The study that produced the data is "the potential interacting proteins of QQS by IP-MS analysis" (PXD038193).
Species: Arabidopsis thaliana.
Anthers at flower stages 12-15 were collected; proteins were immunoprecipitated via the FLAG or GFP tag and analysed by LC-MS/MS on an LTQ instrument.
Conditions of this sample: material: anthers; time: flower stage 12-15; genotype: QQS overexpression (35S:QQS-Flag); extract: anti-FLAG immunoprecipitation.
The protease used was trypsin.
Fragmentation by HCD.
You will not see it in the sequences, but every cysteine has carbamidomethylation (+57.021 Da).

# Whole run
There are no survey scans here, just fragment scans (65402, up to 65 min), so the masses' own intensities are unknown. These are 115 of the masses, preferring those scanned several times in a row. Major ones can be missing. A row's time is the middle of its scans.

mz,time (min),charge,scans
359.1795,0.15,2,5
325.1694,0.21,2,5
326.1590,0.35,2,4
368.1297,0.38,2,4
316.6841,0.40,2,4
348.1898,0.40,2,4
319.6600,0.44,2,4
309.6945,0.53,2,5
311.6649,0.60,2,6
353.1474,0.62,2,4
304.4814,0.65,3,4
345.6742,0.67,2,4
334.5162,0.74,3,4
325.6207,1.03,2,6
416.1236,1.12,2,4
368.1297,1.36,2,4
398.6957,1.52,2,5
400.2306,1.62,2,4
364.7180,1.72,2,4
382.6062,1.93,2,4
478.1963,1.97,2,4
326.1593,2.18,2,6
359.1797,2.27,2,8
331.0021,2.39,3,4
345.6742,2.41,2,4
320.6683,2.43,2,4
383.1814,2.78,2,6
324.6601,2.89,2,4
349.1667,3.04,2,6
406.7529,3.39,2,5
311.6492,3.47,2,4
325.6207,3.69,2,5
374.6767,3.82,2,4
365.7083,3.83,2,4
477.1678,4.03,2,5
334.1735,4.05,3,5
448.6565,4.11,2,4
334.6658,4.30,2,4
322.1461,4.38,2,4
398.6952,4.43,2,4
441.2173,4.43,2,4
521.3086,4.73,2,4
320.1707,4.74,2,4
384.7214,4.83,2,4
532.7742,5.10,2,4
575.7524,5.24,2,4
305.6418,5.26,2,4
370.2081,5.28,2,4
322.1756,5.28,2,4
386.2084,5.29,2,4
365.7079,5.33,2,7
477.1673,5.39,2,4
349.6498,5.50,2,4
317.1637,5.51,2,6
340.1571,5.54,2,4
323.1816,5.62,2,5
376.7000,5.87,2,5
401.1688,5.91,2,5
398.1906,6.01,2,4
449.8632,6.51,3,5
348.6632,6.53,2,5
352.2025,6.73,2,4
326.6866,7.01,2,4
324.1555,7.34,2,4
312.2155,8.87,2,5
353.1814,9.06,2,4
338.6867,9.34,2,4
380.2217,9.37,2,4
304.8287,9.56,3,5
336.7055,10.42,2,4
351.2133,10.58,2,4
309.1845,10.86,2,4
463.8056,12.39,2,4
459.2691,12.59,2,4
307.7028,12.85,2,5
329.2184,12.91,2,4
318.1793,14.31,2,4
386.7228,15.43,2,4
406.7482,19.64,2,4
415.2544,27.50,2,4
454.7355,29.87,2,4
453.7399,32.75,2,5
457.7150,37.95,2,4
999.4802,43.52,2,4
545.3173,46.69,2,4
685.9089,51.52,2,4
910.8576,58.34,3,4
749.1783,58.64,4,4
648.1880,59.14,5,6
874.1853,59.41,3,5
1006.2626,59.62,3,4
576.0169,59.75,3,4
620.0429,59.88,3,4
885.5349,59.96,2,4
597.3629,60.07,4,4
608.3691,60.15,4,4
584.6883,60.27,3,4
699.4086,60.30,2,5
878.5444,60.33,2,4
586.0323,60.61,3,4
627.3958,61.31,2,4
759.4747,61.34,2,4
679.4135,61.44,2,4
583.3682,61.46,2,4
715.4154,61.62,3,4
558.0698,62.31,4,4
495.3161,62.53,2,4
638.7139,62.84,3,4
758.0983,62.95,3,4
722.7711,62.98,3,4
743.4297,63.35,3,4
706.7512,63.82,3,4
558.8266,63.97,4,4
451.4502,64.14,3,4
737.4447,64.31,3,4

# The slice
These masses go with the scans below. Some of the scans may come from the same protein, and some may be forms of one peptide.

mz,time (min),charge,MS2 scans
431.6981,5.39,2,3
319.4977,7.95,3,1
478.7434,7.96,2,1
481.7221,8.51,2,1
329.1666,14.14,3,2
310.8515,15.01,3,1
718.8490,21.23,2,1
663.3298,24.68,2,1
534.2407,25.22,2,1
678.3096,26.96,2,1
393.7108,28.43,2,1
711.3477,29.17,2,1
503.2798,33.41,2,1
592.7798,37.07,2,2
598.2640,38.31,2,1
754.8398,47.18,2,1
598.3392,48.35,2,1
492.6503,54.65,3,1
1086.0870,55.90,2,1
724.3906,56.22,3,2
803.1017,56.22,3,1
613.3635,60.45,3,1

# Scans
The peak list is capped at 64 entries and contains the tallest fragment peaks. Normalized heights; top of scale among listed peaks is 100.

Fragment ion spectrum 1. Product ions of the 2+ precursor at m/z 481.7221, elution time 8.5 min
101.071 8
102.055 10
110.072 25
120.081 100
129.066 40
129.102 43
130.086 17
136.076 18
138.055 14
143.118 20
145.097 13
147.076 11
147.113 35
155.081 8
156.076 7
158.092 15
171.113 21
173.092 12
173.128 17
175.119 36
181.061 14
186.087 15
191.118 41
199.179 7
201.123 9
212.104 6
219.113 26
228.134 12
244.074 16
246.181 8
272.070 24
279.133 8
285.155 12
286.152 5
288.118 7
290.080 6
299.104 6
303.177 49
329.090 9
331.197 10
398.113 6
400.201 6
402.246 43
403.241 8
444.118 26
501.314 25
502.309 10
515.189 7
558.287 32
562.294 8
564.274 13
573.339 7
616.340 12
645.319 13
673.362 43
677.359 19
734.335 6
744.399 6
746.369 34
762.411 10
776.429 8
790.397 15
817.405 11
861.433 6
Matched peaks:
175.119 → y1
303.177 → y3
402.246 → y4
501.314 → y5
616.340 → y6
673.362 → y7
290.080 → b2
158.092 → y1-NH3
286.152 → y3-NH3
272.070 → b2-H2O
329.090 → b3-H2O
444.118 → b4-H2O
102.055 → a1
228.134 → internal VGA
Interpretation: ECGDVVGAR (confident)
Source protein: hypothetical protein (At1g60000, A0A178WD38)

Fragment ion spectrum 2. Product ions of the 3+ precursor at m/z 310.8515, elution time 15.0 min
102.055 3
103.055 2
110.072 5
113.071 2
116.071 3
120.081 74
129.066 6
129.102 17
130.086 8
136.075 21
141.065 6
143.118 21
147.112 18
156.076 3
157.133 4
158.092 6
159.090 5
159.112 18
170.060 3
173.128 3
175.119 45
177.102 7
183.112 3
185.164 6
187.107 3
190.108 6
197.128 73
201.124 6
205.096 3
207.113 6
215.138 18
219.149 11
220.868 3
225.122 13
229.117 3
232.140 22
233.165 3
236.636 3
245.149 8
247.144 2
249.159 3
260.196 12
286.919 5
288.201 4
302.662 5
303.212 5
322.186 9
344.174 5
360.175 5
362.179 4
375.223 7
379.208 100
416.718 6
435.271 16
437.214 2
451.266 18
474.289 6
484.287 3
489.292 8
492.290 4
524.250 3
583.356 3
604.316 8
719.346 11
Matched peaks:
147.112 → y1
260.196 → y2
484.287 → y4
583.356 → y5
129.102 → y1-H2O
130.086 → y1-NH3
157.133 → a2
110.072 → imm. H
136.075 → imm. Y
Interpretation: IAYVHSLK (probable)
Source protein: hypothetical protein (AT9943_LOCUS16861, A0A7G2F177)

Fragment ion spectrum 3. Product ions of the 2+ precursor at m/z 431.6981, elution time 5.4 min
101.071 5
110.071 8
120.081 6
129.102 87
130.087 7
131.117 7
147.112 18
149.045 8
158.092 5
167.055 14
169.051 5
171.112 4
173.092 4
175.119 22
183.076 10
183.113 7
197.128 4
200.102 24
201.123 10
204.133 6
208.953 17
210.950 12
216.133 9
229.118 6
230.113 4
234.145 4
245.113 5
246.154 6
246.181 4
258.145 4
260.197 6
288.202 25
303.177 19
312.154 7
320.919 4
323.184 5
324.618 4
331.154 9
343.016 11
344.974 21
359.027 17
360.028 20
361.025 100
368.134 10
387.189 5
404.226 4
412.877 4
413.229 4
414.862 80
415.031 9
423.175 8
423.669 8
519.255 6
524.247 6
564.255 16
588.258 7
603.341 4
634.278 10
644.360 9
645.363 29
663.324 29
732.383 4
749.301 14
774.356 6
Matched peaks:
175.119 → y1
303.177 → y2
519.255 → y4
634.278 → y5
749.301 → y6
229.118 → b2
158.092 → y1-NH3
201.123 → a2
101.071 → imm. Q
Interpretation: LDDTDQR (likely)
Source protein: Proline--tRNA ligase, chloroplastic/mitochondrial (OVA6, Q9FYR6), if the peptide is right

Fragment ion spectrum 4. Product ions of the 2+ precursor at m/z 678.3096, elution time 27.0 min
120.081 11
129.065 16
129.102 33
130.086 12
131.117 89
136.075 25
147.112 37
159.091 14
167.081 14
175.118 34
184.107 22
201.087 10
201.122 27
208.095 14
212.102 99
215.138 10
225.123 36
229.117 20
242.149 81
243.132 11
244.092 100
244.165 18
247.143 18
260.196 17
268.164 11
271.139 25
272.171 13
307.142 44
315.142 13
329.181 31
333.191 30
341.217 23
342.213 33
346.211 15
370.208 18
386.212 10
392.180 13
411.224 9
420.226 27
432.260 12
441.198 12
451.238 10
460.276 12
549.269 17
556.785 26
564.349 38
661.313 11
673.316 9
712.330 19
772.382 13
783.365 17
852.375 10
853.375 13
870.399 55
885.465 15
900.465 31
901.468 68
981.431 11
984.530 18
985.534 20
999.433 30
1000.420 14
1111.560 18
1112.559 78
Matched peaks:
147.112 → y1
307.142 → y2
420.226 → y3
549.269 → y4
712.330 → y5
783.365 → y6
870.399 → y7
999.433 → y8
129.065 → b2
244.092 → b3
129.102 → y1-H2O
130.086 → y1-NH3
853.375 → y7-NH3
981.431 → y8-H2O
136.075 → imm. Y
Interpretation: AGDLESAYELCK (confident)
Source protein: Small ribosomal subunit protein mS79 (rPPR3b) (At3g13160, Q9LK57)

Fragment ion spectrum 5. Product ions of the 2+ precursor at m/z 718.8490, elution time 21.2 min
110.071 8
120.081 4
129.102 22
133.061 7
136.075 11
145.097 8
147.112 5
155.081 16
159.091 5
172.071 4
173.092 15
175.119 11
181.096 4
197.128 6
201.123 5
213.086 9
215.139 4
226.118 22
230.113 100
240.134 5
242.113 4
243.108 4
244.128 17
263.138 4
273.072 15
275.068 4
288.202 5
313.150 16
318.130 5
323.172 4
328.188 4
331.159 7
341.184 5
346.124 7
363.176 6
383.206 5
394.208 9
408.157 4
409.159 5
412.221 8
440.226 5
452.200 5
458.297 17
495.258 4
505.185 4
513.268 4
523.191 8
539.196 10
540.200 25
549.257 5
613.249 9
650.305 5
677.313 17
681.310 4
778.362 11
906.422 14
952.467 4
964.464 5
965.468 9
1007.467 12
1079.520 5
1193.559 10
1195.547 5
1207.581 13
Matched peaks:
133.061 → y1
230.113 → y2
681.310 → y5
906.422 → y7
1007.467 → y8
1193.559 → y10
173.092 → b2
244.128 → b3
331.159 → b4
1079.520 → b10
1207.581 → b11
213.086 → y2-NH3
155.081 → b2-H2O
226.118 → b3-H2O
313.150 → b4-H2O
412.221 → b5-H2O
513.268 → b6-H2O
145.097 → a2
201.123 → internal VT
363.176 → internal PQH
452.200 → internal QHW
549.257 → internal PQHW
677.313 → internal PQHWQ
110.071 → imm. H
159.091 → imm. W
Interpretation: ATASVTPQHWQPN (confident)
Source protein: Topless-related protein 2 (TPR2, Q9LRZ0)

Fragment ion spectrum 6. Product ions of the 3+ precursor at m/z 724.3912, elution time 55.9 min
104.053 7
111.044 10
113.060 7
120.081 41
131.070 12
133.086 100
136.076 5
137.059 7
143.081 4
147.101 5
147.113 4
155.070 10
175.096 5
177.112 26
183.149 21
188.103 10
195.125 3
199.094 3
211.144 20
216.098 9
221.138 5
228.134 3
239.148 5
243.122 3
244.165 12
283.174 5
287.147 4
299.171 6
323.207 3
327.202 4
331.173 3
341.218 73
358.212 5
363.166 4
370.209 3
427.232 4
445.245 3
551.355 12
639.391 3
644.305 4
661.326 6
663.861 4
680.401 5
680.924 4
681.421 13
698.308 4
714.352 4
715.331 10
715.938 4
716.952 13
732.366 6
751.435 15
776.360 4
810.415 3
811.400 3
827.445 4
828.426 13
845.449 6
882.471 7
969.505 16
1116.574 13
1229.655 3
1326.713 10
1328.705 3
Matched peaks:
147.113 → y1
244.165 → y2
341.218 → y3
551.355 → y5
680.401 → y6
751.435 → y7
882.471 → y8
969.505 → y9
1116.574 → y10
1229.655 → y11
1326.713 → y12
663.861 → y12++
216.098 → b2
363.166 → b3
661.326 → b6
732.366 → b7
845.449 → b8
323.207 → y3-H2O
644.305 → b6-NH3
714.352 → b7-H2O
827.445 → b8-H2O
828.426 → b8-NH3
188.103 → a2
183.149 → internal LP-CO
211.144 → internal LP
228.134 → internal NL
299.171 → internal ANL
358.212 → internal PLF
370.209 → internal ANLA
445.245 → internal PLFS
104.053 → imm. M
120.081 → imm. F
Interpretation: NTFANLALPLFSMAEPLPPK (confident)
Source protein: Ubiquitin-activating enzyme E1 1 (UBA1, P93028)

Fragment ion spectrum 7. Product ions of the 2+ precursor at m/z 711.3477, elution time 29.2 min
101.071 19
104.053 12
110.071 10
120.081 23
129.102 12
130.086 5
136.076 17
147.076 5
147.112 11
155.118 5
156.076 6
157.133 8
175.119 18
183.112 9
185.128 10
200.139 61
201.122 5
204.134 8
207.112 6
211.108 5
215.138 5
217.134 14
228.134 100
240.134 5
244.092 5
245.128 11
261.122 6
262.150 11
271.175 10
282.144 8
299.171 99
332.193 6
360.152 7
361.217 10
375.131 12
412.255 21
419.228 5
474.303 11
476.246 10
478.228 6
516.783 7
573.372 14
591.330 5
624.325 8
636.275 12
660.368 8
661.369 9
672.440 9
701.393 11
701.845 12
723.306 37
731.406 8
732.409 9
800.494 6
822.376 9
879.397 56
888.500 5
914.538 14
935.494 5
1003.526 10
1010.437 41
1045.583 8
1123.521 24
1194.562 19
Matched peaks:
147.112 → y1
204.134 → y2
332.193 → y3
419.228 → y4
476.246 → y5
636.275 → y6
723.306 → y7
822.376 → y8
879.397 → y9
1010.437 → y10
1123.521 → y11
1194.562 → y12
228.134 → b2
299.171 → b3
412.255 → b4
129.102 → y1-H2O
130.086 → y1-NH3
211.108 → b2-NH3
282.144 → b3-NH3
200.139 → a2
271.175 → a3
157.133 → internal LA-CO
185.128 → internal LA
101.071 → imm. Q
104.053 → imm. M
Interpretation: NLALMGVSCGSQGK (confident)
Source protein: Ubiquitin-activating enzyme E1 1 (UBA1, P93028)

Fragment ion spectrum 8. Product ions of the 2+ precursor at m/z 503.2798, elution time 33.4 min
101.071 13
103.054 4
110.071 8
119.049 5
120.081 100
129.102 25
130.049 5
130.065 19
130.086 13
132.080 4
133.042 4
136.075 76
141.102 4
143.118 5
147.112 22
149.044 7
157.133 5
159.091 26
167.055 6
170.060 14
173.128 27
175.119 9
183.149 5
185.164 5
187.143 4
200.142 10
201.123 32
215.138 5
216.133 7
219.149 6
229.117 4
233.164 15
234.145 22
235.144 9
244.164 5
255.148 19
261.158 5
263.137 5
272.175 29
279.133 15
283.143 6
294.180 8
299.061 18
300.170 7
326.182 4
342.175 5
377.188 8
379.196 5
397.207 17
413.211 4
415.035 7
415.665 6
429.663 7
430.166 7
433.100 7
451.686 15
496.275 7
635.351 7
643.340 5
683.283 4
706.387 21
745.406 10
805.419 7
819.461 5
Matched peaks:
147.112 → y1
294.180 → y2
635.351 → y7
706.387 → y8
300.170 → b2
129.102 → y1-H2O
130.086 → y1-NH3
272.175 → a2
120.081 → imm. F
159.091 → imm. W
Interpretation: WLAAGAAAFK (confident)
Source protein: Vacuolar protein sorting-associated protein 35A (VPS35A, Q7X659)

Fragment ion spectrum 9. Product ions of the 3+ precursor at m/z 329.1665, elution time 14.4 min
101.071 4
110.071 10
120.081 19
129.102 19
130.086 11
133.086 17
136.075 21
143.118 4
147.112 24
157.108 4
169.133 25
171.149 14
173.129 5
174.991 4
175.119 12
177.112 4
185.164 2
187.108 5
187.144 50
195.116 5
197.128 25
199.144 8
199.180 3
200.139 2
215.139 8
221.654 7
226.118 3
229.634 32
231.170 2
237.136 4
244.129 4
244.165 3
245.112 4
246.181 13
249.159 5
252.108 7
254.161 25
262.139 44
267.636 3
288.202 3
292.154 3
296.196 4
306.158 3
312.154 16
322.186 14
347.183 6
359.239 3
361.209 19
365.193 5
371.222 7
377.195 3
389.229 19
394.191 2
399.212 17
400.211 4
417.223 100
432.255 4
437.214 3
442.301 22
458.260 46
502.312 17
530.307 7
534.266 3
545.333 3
Matched peaks:
175.119 → y1
322.186 → y2
437.214 → y3
534.266 → y4
267.636 → y4++
252.108 → b2
365.193 → b3
157.108 → y1-H2O
347.183 → b3-H2O
110.071 → imm. H
120.081 → imm. F
Interpretation: HNLSPDFR (probable)
Source protein: Ubiquitin-activating enzyme E1 1 (UBA1, P93028)

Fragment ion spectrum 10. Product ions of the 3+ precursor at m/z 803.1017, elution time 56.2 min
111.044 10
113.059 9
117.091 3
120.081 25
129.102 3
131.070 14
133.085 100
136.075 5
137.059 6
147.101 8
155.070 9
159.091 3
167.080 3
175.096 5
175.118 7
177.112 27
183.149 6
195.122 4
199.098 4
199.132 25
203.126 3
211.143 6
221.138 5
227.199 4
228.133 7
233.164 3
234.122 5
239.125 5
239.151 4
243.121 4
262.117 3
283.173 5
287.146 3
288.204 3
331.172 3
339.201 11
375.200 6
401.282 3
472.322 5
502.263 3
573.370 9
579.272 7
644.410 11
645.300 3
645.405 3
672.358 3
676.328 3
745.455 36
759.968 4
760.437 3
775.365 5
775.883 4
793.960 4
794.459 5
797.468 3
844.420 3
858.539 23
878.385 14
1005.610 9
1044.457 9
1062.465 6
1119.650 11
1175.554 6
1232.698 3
Matched peaks:
175.118 → y1
288.204 → y2
401.282 → y3
472.322 → y4
573.370 → y5
644.410 → y6
745.455 → y7
858.539 → y8
1005.610 → y9
1119.650 → y10
211.143 → b2
339.201 → b3
502.263 → b4
676.328 → b6
878.385 → b8
1062.465 → b10
1175.554 → b11
1044.457 → b10-H2O
183.149 → a2
375.200 → internal LNF
120.081 → imm. F
136.075 → imm. Y
Interpretation: PLQYSSSDPSLLNFITATAILR (confident)
Source protein: Ubiquitin-activating enzyme E1 1 (UBA1, P93028)

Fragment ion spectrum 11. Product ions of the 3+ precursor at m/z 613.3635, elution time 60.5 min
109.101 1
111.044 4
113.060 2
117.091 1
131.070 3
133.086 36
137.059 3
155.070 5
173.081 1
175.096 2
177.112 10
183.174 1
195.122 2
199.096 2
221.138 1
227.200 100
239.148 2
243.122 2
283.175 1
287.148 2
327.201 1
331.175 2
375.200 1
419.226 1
Matched peaks: -
Interpretation: none found

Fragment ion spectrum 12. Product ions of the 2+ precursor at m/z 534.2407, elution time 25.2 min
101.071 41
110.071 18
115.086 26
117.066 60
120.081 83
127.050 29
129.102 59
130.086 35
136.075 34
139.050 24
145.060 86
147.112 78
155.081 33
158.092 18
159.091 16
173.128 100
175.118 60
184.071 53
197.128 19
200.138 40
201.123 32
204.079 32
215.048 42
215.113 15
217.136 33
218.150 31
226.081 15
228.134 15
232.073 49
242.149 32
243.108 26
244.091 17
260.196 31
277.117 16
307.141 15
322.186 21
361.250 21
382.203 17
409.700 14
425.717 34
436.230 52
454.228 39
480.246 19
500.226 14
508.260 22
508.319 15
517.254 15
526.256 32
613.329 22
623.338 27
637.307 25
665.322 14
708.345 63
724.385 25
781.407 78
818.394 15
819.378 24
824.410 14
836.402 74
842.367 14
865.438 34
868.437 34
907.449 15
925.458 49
Matched peaks:
175.118 → y1
322.186 → y2
508.260 → y3
637.307 → y4
708.345 → y5
836.402 → y6
232.073 → b2
158.092 → y1-NH3
818.394 → y6-H2O
819.378 → y6-NH3
409.700 → y6-H2O++
204.079 → a2
101.071 → imm. Q
120.081 → imm. F
159.091 → imm. W
Interpretation: ACQAEWFR (confident)
Source protein: Small ribosomal subunit protein mS79 (rPPR3b) (At3g13160, Q9LK57)

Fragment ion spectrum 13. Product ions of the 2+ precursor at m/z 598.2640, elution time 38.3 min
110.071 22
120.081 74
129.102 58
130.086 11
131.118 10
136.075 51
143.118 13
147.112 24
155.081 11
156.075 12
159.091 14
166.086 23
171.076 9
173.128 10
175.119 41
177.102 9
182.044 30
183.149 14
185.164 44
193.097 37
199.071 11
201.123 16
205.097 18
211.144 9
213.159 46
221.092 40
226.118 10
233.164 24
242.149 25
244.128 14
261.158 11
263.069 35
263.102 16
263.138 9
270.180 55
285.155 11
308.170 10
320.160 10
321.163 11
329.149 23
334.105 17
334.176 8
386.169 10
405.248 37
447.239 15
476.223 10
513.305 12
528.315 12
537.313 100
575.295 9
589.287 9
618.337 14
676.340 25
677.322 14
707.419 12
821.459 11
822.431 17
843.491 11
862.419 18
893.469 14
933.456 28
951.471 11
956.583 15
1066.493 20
Matched peaks:
175.119 → y1
476.223 → y3
575.295 → y4
676.340 → y5
862.419 → y6
933.456 → y7
263.069 → b2
334.105 → b3
199.071 → b2-CH4SO
159.091 → imm. W
Interpretation: DM[Oxidation]AWTVWDR (probable)
Source protein: Ubiquitin-activating enzyme E1 1 (UBA1, P93028)

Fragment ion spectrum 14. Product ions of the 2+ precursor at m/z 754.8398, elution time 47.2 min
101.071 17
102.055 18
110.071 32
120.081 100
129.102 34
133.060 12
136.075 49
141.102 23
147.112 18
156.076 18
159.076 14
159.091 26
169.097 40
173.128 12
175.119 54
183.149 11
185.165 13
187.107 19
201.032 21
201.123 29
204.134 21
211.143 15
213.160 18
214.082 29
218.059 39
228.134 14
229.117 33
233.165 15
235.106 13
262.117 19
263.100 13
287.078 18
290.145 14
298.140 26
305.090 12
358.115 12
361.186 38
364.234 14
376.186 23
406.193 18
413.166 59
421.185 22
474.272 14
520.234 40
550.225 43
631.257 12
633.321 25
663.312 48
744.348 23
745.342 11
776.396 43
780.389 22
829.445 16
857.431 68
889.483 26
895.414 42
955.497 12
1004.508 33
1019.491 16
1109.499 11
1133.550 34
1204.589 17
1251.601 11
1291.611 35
Matched peaks:
175.119 → y1
290.145 → y2
421.185 → y3
550.225 → y4
663.312 → y5
776.396 → y6
889.483 → y7
1004.508 → y8
1133.550 → y9
1204.589 → y10
1291.611 → y11
218.059 → b2
305.090 → b3
287.078 → b3-H2O
358.115 → b4-H2O
102.055 → imm. E
Interpretation: GCSAEDLLLEMDR (possible); else GCSAEDLLIEMDR (possible)
Source protein: Probable methyltransferase PMT1 (At3g23300, Q8H118) (or a close relative)
Probable co-eluting peptide: LLHYCGLPAEDVDFINSDGK, 3+, precursor 755.03. Ions: y1 147.112, y2 204.134, b3 364.234, y4 406.193, y5 520.234, y6 633.321, b6 744.348, y7 780.389, b7 857.431, y8 895.414

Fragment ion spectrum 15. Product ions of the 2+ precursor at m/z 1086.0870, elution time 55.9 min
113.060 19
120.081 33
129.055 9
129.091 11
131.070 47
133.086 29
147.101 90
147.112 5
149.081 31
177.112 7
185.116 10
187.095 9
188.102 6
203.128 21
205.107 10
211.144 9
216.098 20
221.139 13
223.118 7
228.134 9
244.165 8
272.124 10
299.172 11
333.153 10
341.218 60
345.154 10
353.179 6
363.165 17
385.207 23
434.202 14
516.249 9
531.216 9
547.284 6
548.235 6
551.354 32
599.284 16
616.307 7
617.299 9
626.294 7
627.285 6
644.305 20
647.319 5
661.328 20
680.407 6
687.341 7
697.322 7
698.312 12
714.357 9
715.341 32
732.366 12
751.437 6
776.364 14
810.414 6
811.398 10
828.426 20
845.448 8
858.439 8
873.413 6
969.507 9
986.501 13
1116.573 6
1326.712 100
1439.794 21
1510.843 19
Same neutral mass as scan 6, in a different charge state and at about the same time. Recurring here: scan 6's y1, y2, y3, y5, y7, y9, y10 and y12.
Matched peaks:
147.112 → y1
244.165 → y2
341.218 → y3
551.354 → y5
751.437 → y7
969.507 → y9
1116.573 → y10
1326.712 → y12
1439.794 → y13
1510.843 → y14
216.098 → b2
363.165 → b3
434.202 → b4
661.328 → b6
732.366 → b7
845.448 → b8
345.154 → b3-H2O
531.216 → b5-NH3
644.305 → b6-NH3
714.357 → b7-H2O
715.341 → b7-NH3
828.426 → b8-NH3
188.102 → a2
211.144 → internal LP
228.134 → internal NL
299.172 → internal ANL
333.153 → internal FAN
647.319 → internal PLFSMA
120.081 → imm. F
Interpretation: NTFANLALPLFSMAEPLPPK (confident)
Source protein: Ubiquitin-activating enzyme E1 1 (UBA1, P93028)

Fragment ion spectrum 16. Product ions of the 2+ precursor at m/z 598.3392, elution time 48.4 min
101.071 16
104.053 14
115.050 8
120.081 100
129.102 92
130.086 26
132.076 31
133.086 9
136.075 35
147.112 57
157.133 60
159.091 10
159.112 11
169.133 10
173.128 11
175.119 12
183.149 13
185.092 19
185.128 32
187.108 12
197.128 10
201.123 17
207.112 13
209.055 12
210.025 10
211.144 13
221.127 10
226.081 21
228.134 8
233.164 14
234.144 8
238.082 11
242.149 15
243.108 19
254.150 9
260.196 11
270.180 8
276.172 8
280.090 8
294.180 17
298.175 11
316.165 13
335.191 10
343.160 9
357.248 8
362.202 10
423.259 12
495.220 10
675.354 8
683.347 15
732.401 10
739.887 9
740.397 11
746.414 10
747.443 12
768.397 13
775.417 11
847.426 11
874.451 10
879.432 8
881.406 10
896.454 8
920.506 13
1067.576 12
Matched peaks:
147.112 → y1
294.180 → y2
920.506 → y8
1067.576 → y9
276.172 → b2
129.102 → y1-H2O
130.086 → y1-NH3
120.081 → imm. F
Interpretation: KFDLVEGIFK (confident)
Source protein: Small ribosomal subunit protein mS79 (rPPR3b) (At3g13160, Q9LK57)

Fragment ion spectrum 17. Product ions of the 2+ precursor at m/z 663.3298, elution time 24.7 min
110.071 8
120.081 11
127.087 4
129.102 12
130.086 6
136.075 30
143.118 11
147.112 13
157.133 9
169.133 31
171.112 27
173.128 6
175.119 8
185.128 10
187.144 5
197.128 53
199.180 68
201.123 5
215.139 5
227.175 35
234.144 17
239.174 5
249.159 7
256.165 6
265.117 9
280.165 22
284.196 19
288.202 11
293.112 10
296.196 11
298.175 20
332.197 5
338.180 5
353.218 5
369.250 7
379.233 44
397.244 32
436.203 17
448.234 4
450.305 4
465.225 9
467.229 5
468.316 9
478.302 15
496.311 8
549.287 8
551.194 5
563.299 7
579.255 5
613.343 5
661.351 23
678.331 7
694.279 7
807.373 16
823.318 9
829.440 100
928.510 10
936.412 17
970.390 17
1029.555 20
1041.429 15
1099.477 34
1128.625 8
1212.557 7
Matched peaks:
147.112 → y1
234.144 → y2
436.203 → y4
549.287 → y5
678.331 → y6
807.373 → y7
936.412 → y8
1099.477 → y9
1212.557 → y10
227.175 → b2
129.102 → y1-H2O
130.086 → y1-NH3
199.180 → a2
551.194 → internal YEEE
136.075 → imm. Y
Interpretation: LLYEEEISDSK (possible); else ILYEEEISDSK (possible)
Source protein: Vacuolar protein sorting-associated protein 35A (VPS35A, Q7X659) (or a close relative)

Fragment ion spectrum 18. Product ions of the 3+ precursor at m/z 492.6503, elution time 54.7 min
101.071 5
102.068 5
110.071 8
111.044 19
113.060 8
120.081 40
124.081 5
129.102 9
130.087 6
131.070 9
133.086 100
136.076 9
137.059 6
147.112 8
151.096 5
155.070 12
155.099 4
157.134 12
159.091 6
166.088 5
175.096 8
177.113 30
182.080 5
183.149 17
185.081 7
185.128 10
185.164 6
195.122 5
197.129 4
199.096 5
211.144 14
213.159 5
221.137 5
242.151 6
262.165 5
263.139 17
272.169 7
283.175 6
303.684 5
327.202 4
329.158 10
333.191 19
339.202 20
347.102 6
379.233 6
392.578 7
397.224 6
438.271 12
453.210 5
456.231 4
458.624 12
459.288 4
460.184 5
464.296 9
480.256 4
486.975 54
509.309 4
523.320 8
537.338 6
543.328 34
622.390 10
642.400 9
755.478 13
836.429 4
Matched peaks:
147.112 → y1
333.191 → y2
543.328 → y4
272.169 → y4++
642.400 → y5
755.478 → y6
185.128 → b2
523.320 → b5
622.390 → b6
129.102 → y1-H2O
130.087 → y1-NH3
157.134 → a2
486.975 → precursor-NH3+++
327.202 → internal QVV
339.202 → internal PIQ
397.224 → internal PIW
438.271 → internal PIQV
537.338 → internal PIQVV
101.071 → imm. Q
159.091 → imm. W
Interpretation: IAPIQVVIVPIWK (confident)
Source protein: Proline--tRNA ligase, chloroplastic/mitochondrial (OVA6, Q9FYR6)

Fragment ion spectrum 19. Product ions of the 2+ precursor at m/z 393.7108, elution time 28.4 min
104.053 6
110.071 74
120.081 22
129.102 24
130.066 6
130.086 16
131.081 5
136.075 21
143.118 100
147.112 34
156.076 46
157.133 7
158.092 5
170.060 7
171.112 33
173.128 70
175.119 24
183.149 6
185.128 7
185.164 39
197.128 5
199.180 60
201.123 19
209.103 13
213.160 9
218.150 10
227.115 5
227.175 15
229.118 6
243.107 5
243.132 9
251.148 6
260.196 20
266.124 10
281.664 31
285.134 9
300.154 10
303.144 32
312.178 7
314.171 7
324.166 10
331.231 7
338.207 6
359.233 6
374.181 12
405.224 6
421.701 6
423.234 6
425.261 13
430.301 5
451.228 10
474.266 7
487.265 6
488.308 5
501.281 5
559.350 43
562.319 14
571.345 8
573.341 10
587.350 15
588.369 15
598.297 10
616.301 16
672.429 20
Matched peaks:
303.144 → y2
374.181 → y3
487.265 → y4
616.301 → y5
171.112 → b2
300.154 → b3
285.134 → y2-H2O
598.297 → y5-H2O
143.118 → a2
314.171 → internal ELA
451.228 → internal ELAH
110.071 → imm. H
120.081 → imm. F
Interpretation: AVELAHF (unlikely)
Source protein: Aldehyde dehydrogenase family 2 member B4, mitochondrial (ALDH2B4, Q9SU63) (or a close relative), if the peptide is right

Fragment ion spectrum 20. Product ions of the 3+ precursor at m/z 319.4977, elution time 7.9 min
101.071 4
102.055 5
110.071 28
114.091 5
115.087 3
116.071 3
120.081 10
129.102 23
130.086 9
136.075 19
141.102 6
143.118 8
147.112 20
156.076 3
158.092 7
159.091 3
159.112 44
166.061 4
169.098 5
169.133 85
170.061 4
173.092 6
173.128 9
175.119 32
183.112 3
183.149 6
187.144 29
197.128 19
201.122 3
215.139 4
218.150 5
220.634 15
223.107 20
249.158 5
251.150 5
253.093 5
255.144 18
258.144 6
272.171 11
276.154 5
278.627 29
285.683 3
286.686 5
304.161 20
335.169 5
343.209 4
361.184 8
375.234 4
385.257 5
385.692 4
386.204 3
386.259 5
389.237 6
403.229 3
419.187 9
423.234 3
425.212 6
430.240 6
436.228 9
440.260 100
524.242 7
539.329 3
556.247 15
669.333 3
Matched peaks:
175.119 → y1
304.161 → y2
419.187 → y3
556.247 → y4
278.627 → y4++
669.333 → y5
335.169 → y5++
385.692 → y6++
158.092 → y1-NH3
169.098 → b2-H2O
159.112 → a2
102.055 → imm. E
110.071 → imm. H
Interpretation: SVTLHDER (confident)
Source protein: Ubiquitin-activating enzyme E1 1 (UBA1, P93028)

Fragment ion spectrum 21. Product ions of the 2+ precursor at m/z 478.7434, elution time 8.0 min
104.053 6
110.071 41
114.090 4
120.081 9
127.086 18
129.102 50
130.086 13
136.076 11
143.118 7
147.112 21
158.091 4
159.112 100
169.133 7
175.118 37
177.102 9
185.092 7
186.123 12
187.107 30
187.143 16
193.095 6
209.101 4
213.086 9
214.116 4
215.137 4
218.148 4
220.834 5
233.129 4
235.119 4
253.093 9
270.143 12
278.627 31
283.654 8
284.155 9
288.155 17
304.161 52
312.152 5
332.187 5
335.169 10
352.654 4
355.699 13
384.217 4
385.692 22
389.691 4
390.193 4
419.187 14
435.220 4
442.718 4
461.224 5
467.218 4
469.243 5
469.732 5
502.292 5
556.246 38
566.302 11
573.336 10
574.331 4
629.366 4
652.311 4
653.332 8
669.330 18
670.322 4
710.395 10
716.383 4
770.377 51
Same neutral mass as scan 20, in a different charge state and at about the same time. Shared peaks include scan 20's y1, y2, y3, y4, y4++, y5, y5++ and y6++.
Matched peaks:
175.118 → y1
304.161 → y2
419.187 → y3
556.246 → y4
278.627 → y4++
669.330 → y5
335.169 → y5++
770.377 → y6
385.692 → y6++
187.107 → b2
288.155 → b3
158.091 → y1-NH3
270.143 → b3-H2O
159.112 → a2
469.732 → precursor-H2O++
187.143 → internal TL-CO
215.137 → internal TL
253.093 → internal HD
110.071 → imm. H
Interpretation: SVTLHDER (confident)
Source protein: Ubiquitin-activating enzyme E1 1 (UBA1, P93028)

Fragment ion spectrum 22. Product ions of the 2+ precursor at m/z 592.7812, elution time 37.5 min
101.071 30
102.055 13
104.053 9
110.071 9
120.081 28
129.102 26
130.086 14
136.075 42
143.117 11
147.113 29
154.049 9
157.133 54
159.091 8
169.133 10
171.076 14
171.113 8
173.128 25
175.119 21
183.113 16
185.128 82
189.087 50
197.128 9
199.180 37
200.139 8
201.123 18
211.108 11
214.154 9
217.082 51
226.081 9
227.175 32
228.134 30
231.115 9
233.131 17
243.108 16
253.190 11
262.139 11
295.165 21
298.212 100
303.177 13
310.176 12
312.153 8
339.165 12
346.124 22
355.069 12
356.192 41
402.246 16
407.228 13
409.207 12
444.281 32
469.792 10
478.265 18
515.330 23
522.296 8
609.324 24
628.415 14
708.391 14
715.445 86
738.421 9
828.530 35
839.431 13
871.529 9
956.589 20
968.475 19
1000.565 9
Matched peaks:
147.113 → y1
262.139 → y2
409.207 → y3
522.296 → y4
609.324 → y5
708.391 → y6
839.431 → y7
968.475 → y8
217.082 → b2
346.124 → b3
129.102 → y1-H2O
130.086 → y1-NH3
189.087 → a2
102.055 → imm. E
104.053 → imm. M
120.081 → imm. F
Interpretation: SEEMVSLFDK (confident)
Source protein: Small ribosomal subunit protein mS79 (rPPR3b) (At3g13160, Q9LK57)

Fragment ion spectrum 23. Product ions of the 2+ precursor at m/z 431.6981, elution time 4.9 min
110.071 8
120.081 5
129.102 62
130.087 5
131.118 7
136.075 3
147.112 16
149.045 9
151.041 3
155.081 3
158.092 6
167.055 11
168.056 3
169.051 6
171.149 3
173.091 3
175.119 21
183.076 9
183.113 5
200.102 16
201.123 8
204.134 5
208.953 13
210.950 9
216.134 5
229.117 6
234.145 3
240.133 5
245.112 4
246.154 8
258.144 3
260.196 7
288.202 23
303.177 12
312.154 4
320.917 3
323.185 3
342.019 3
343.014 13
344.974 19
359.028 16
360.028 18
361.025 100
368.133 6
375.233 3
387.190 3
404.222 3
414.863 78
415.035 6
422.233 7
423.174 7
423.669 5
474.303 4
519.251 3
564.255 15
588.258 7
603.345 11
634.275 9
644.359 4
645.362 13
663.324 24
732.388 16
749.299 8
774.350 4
Matched peaks:
175.119 → y1
303.177 → y2
519.251 → y4
634.275 → y5
749.299 → y6
229.117 → b2
158.092 → y1-NH3
201.123 → a2
Interpretation: LDDTDQR (likely)
Source protein: Proline--tRNA ligase, chloroplastic/mitochondrial (OVA6, Q9FYR6), if the peptide is right

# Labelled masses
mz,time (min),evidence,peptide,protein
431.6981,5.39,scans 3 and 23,LDDTDQR (uncertain),"OVA6, if the peptide is right"
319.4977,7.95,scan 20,SVTLHDER,UBA1
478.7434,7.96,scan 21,SVTLHDER,UBA1
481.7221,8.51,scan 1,ECGDVVGAR,hypothetical protein (A0A178WD38)
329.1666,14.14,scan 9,HNLSPDFR,UBA1
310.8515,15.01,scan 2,IAYVHSLK,hypothetical protein (A0A7G2F177)
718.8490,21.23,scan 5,ATASVTPQHWQPN,TPR2
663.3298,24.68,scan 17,LLYEEEISDSK (I or L uncertain),VPS35A (or a close relative)
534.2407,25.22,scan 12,ACQAEWFR,At3g13160
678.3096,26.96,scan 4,AGDLESAYELCK,At3g13160
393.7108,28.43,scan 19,AVELAHF (only a guess),"ALDH2B4 (or a close relative), if the peptide is right"
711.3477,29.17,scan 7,NLALMGVSCGSQGK,UBA1
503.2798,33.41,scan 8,WLAAGAAAFK,VPS35A
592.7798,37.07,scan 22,SEEMVSLFDK,At3g13160
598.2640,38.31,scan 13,DM[Oxidation]AWTVWDR,UBA1
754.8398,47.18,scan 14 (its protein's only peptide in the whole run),GCSAEDLLLEMDR (I or L uncertain),At3g23300 (or a close relative) (rests on one peptide)
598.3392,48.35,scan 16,KFDLVEGIFK,At3g13160
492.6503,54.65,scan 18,IAPIQVVIVPIWK,OVA6
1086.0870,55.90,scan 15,NTFANLALPLFSMAEPLPPK,UBA1
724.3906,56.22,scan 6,NTFANLALPLFSMAEPLPPK,UBA1
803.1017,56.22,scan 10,PLQYSSSDPSLLNFITATAILR,UBA1
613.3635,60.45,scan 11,no label,-

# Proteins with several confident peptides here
- Scans 4, 12, 16 and 22: 4 peptides of Small ribosomal subunit protein mS79 (rPPR3b) (At3g13160, Q9LK57). These scans cover residues 61-68, 156-165, 263-272 and 330-341 of its 394 residues.
- Scans 6, 7, 9, 10, 13, 15, 20 and 21: 6 peptides of Ubiquitin-activating enzyme E1 1 (UBA1, P93028). These scans cover residues 121-128, 510-523, 776-797, 867-874, 955-974 and 980-988 of its 1080 residues.
- Scans 8 and 17: 2 peptides of Vacuolar protein sorting-associated protein 35A (VPS35A, Q7X659). These scans cover residues 12-21 and 605-615 of its 787 residues. 1 of the peptides could also come from a close relative.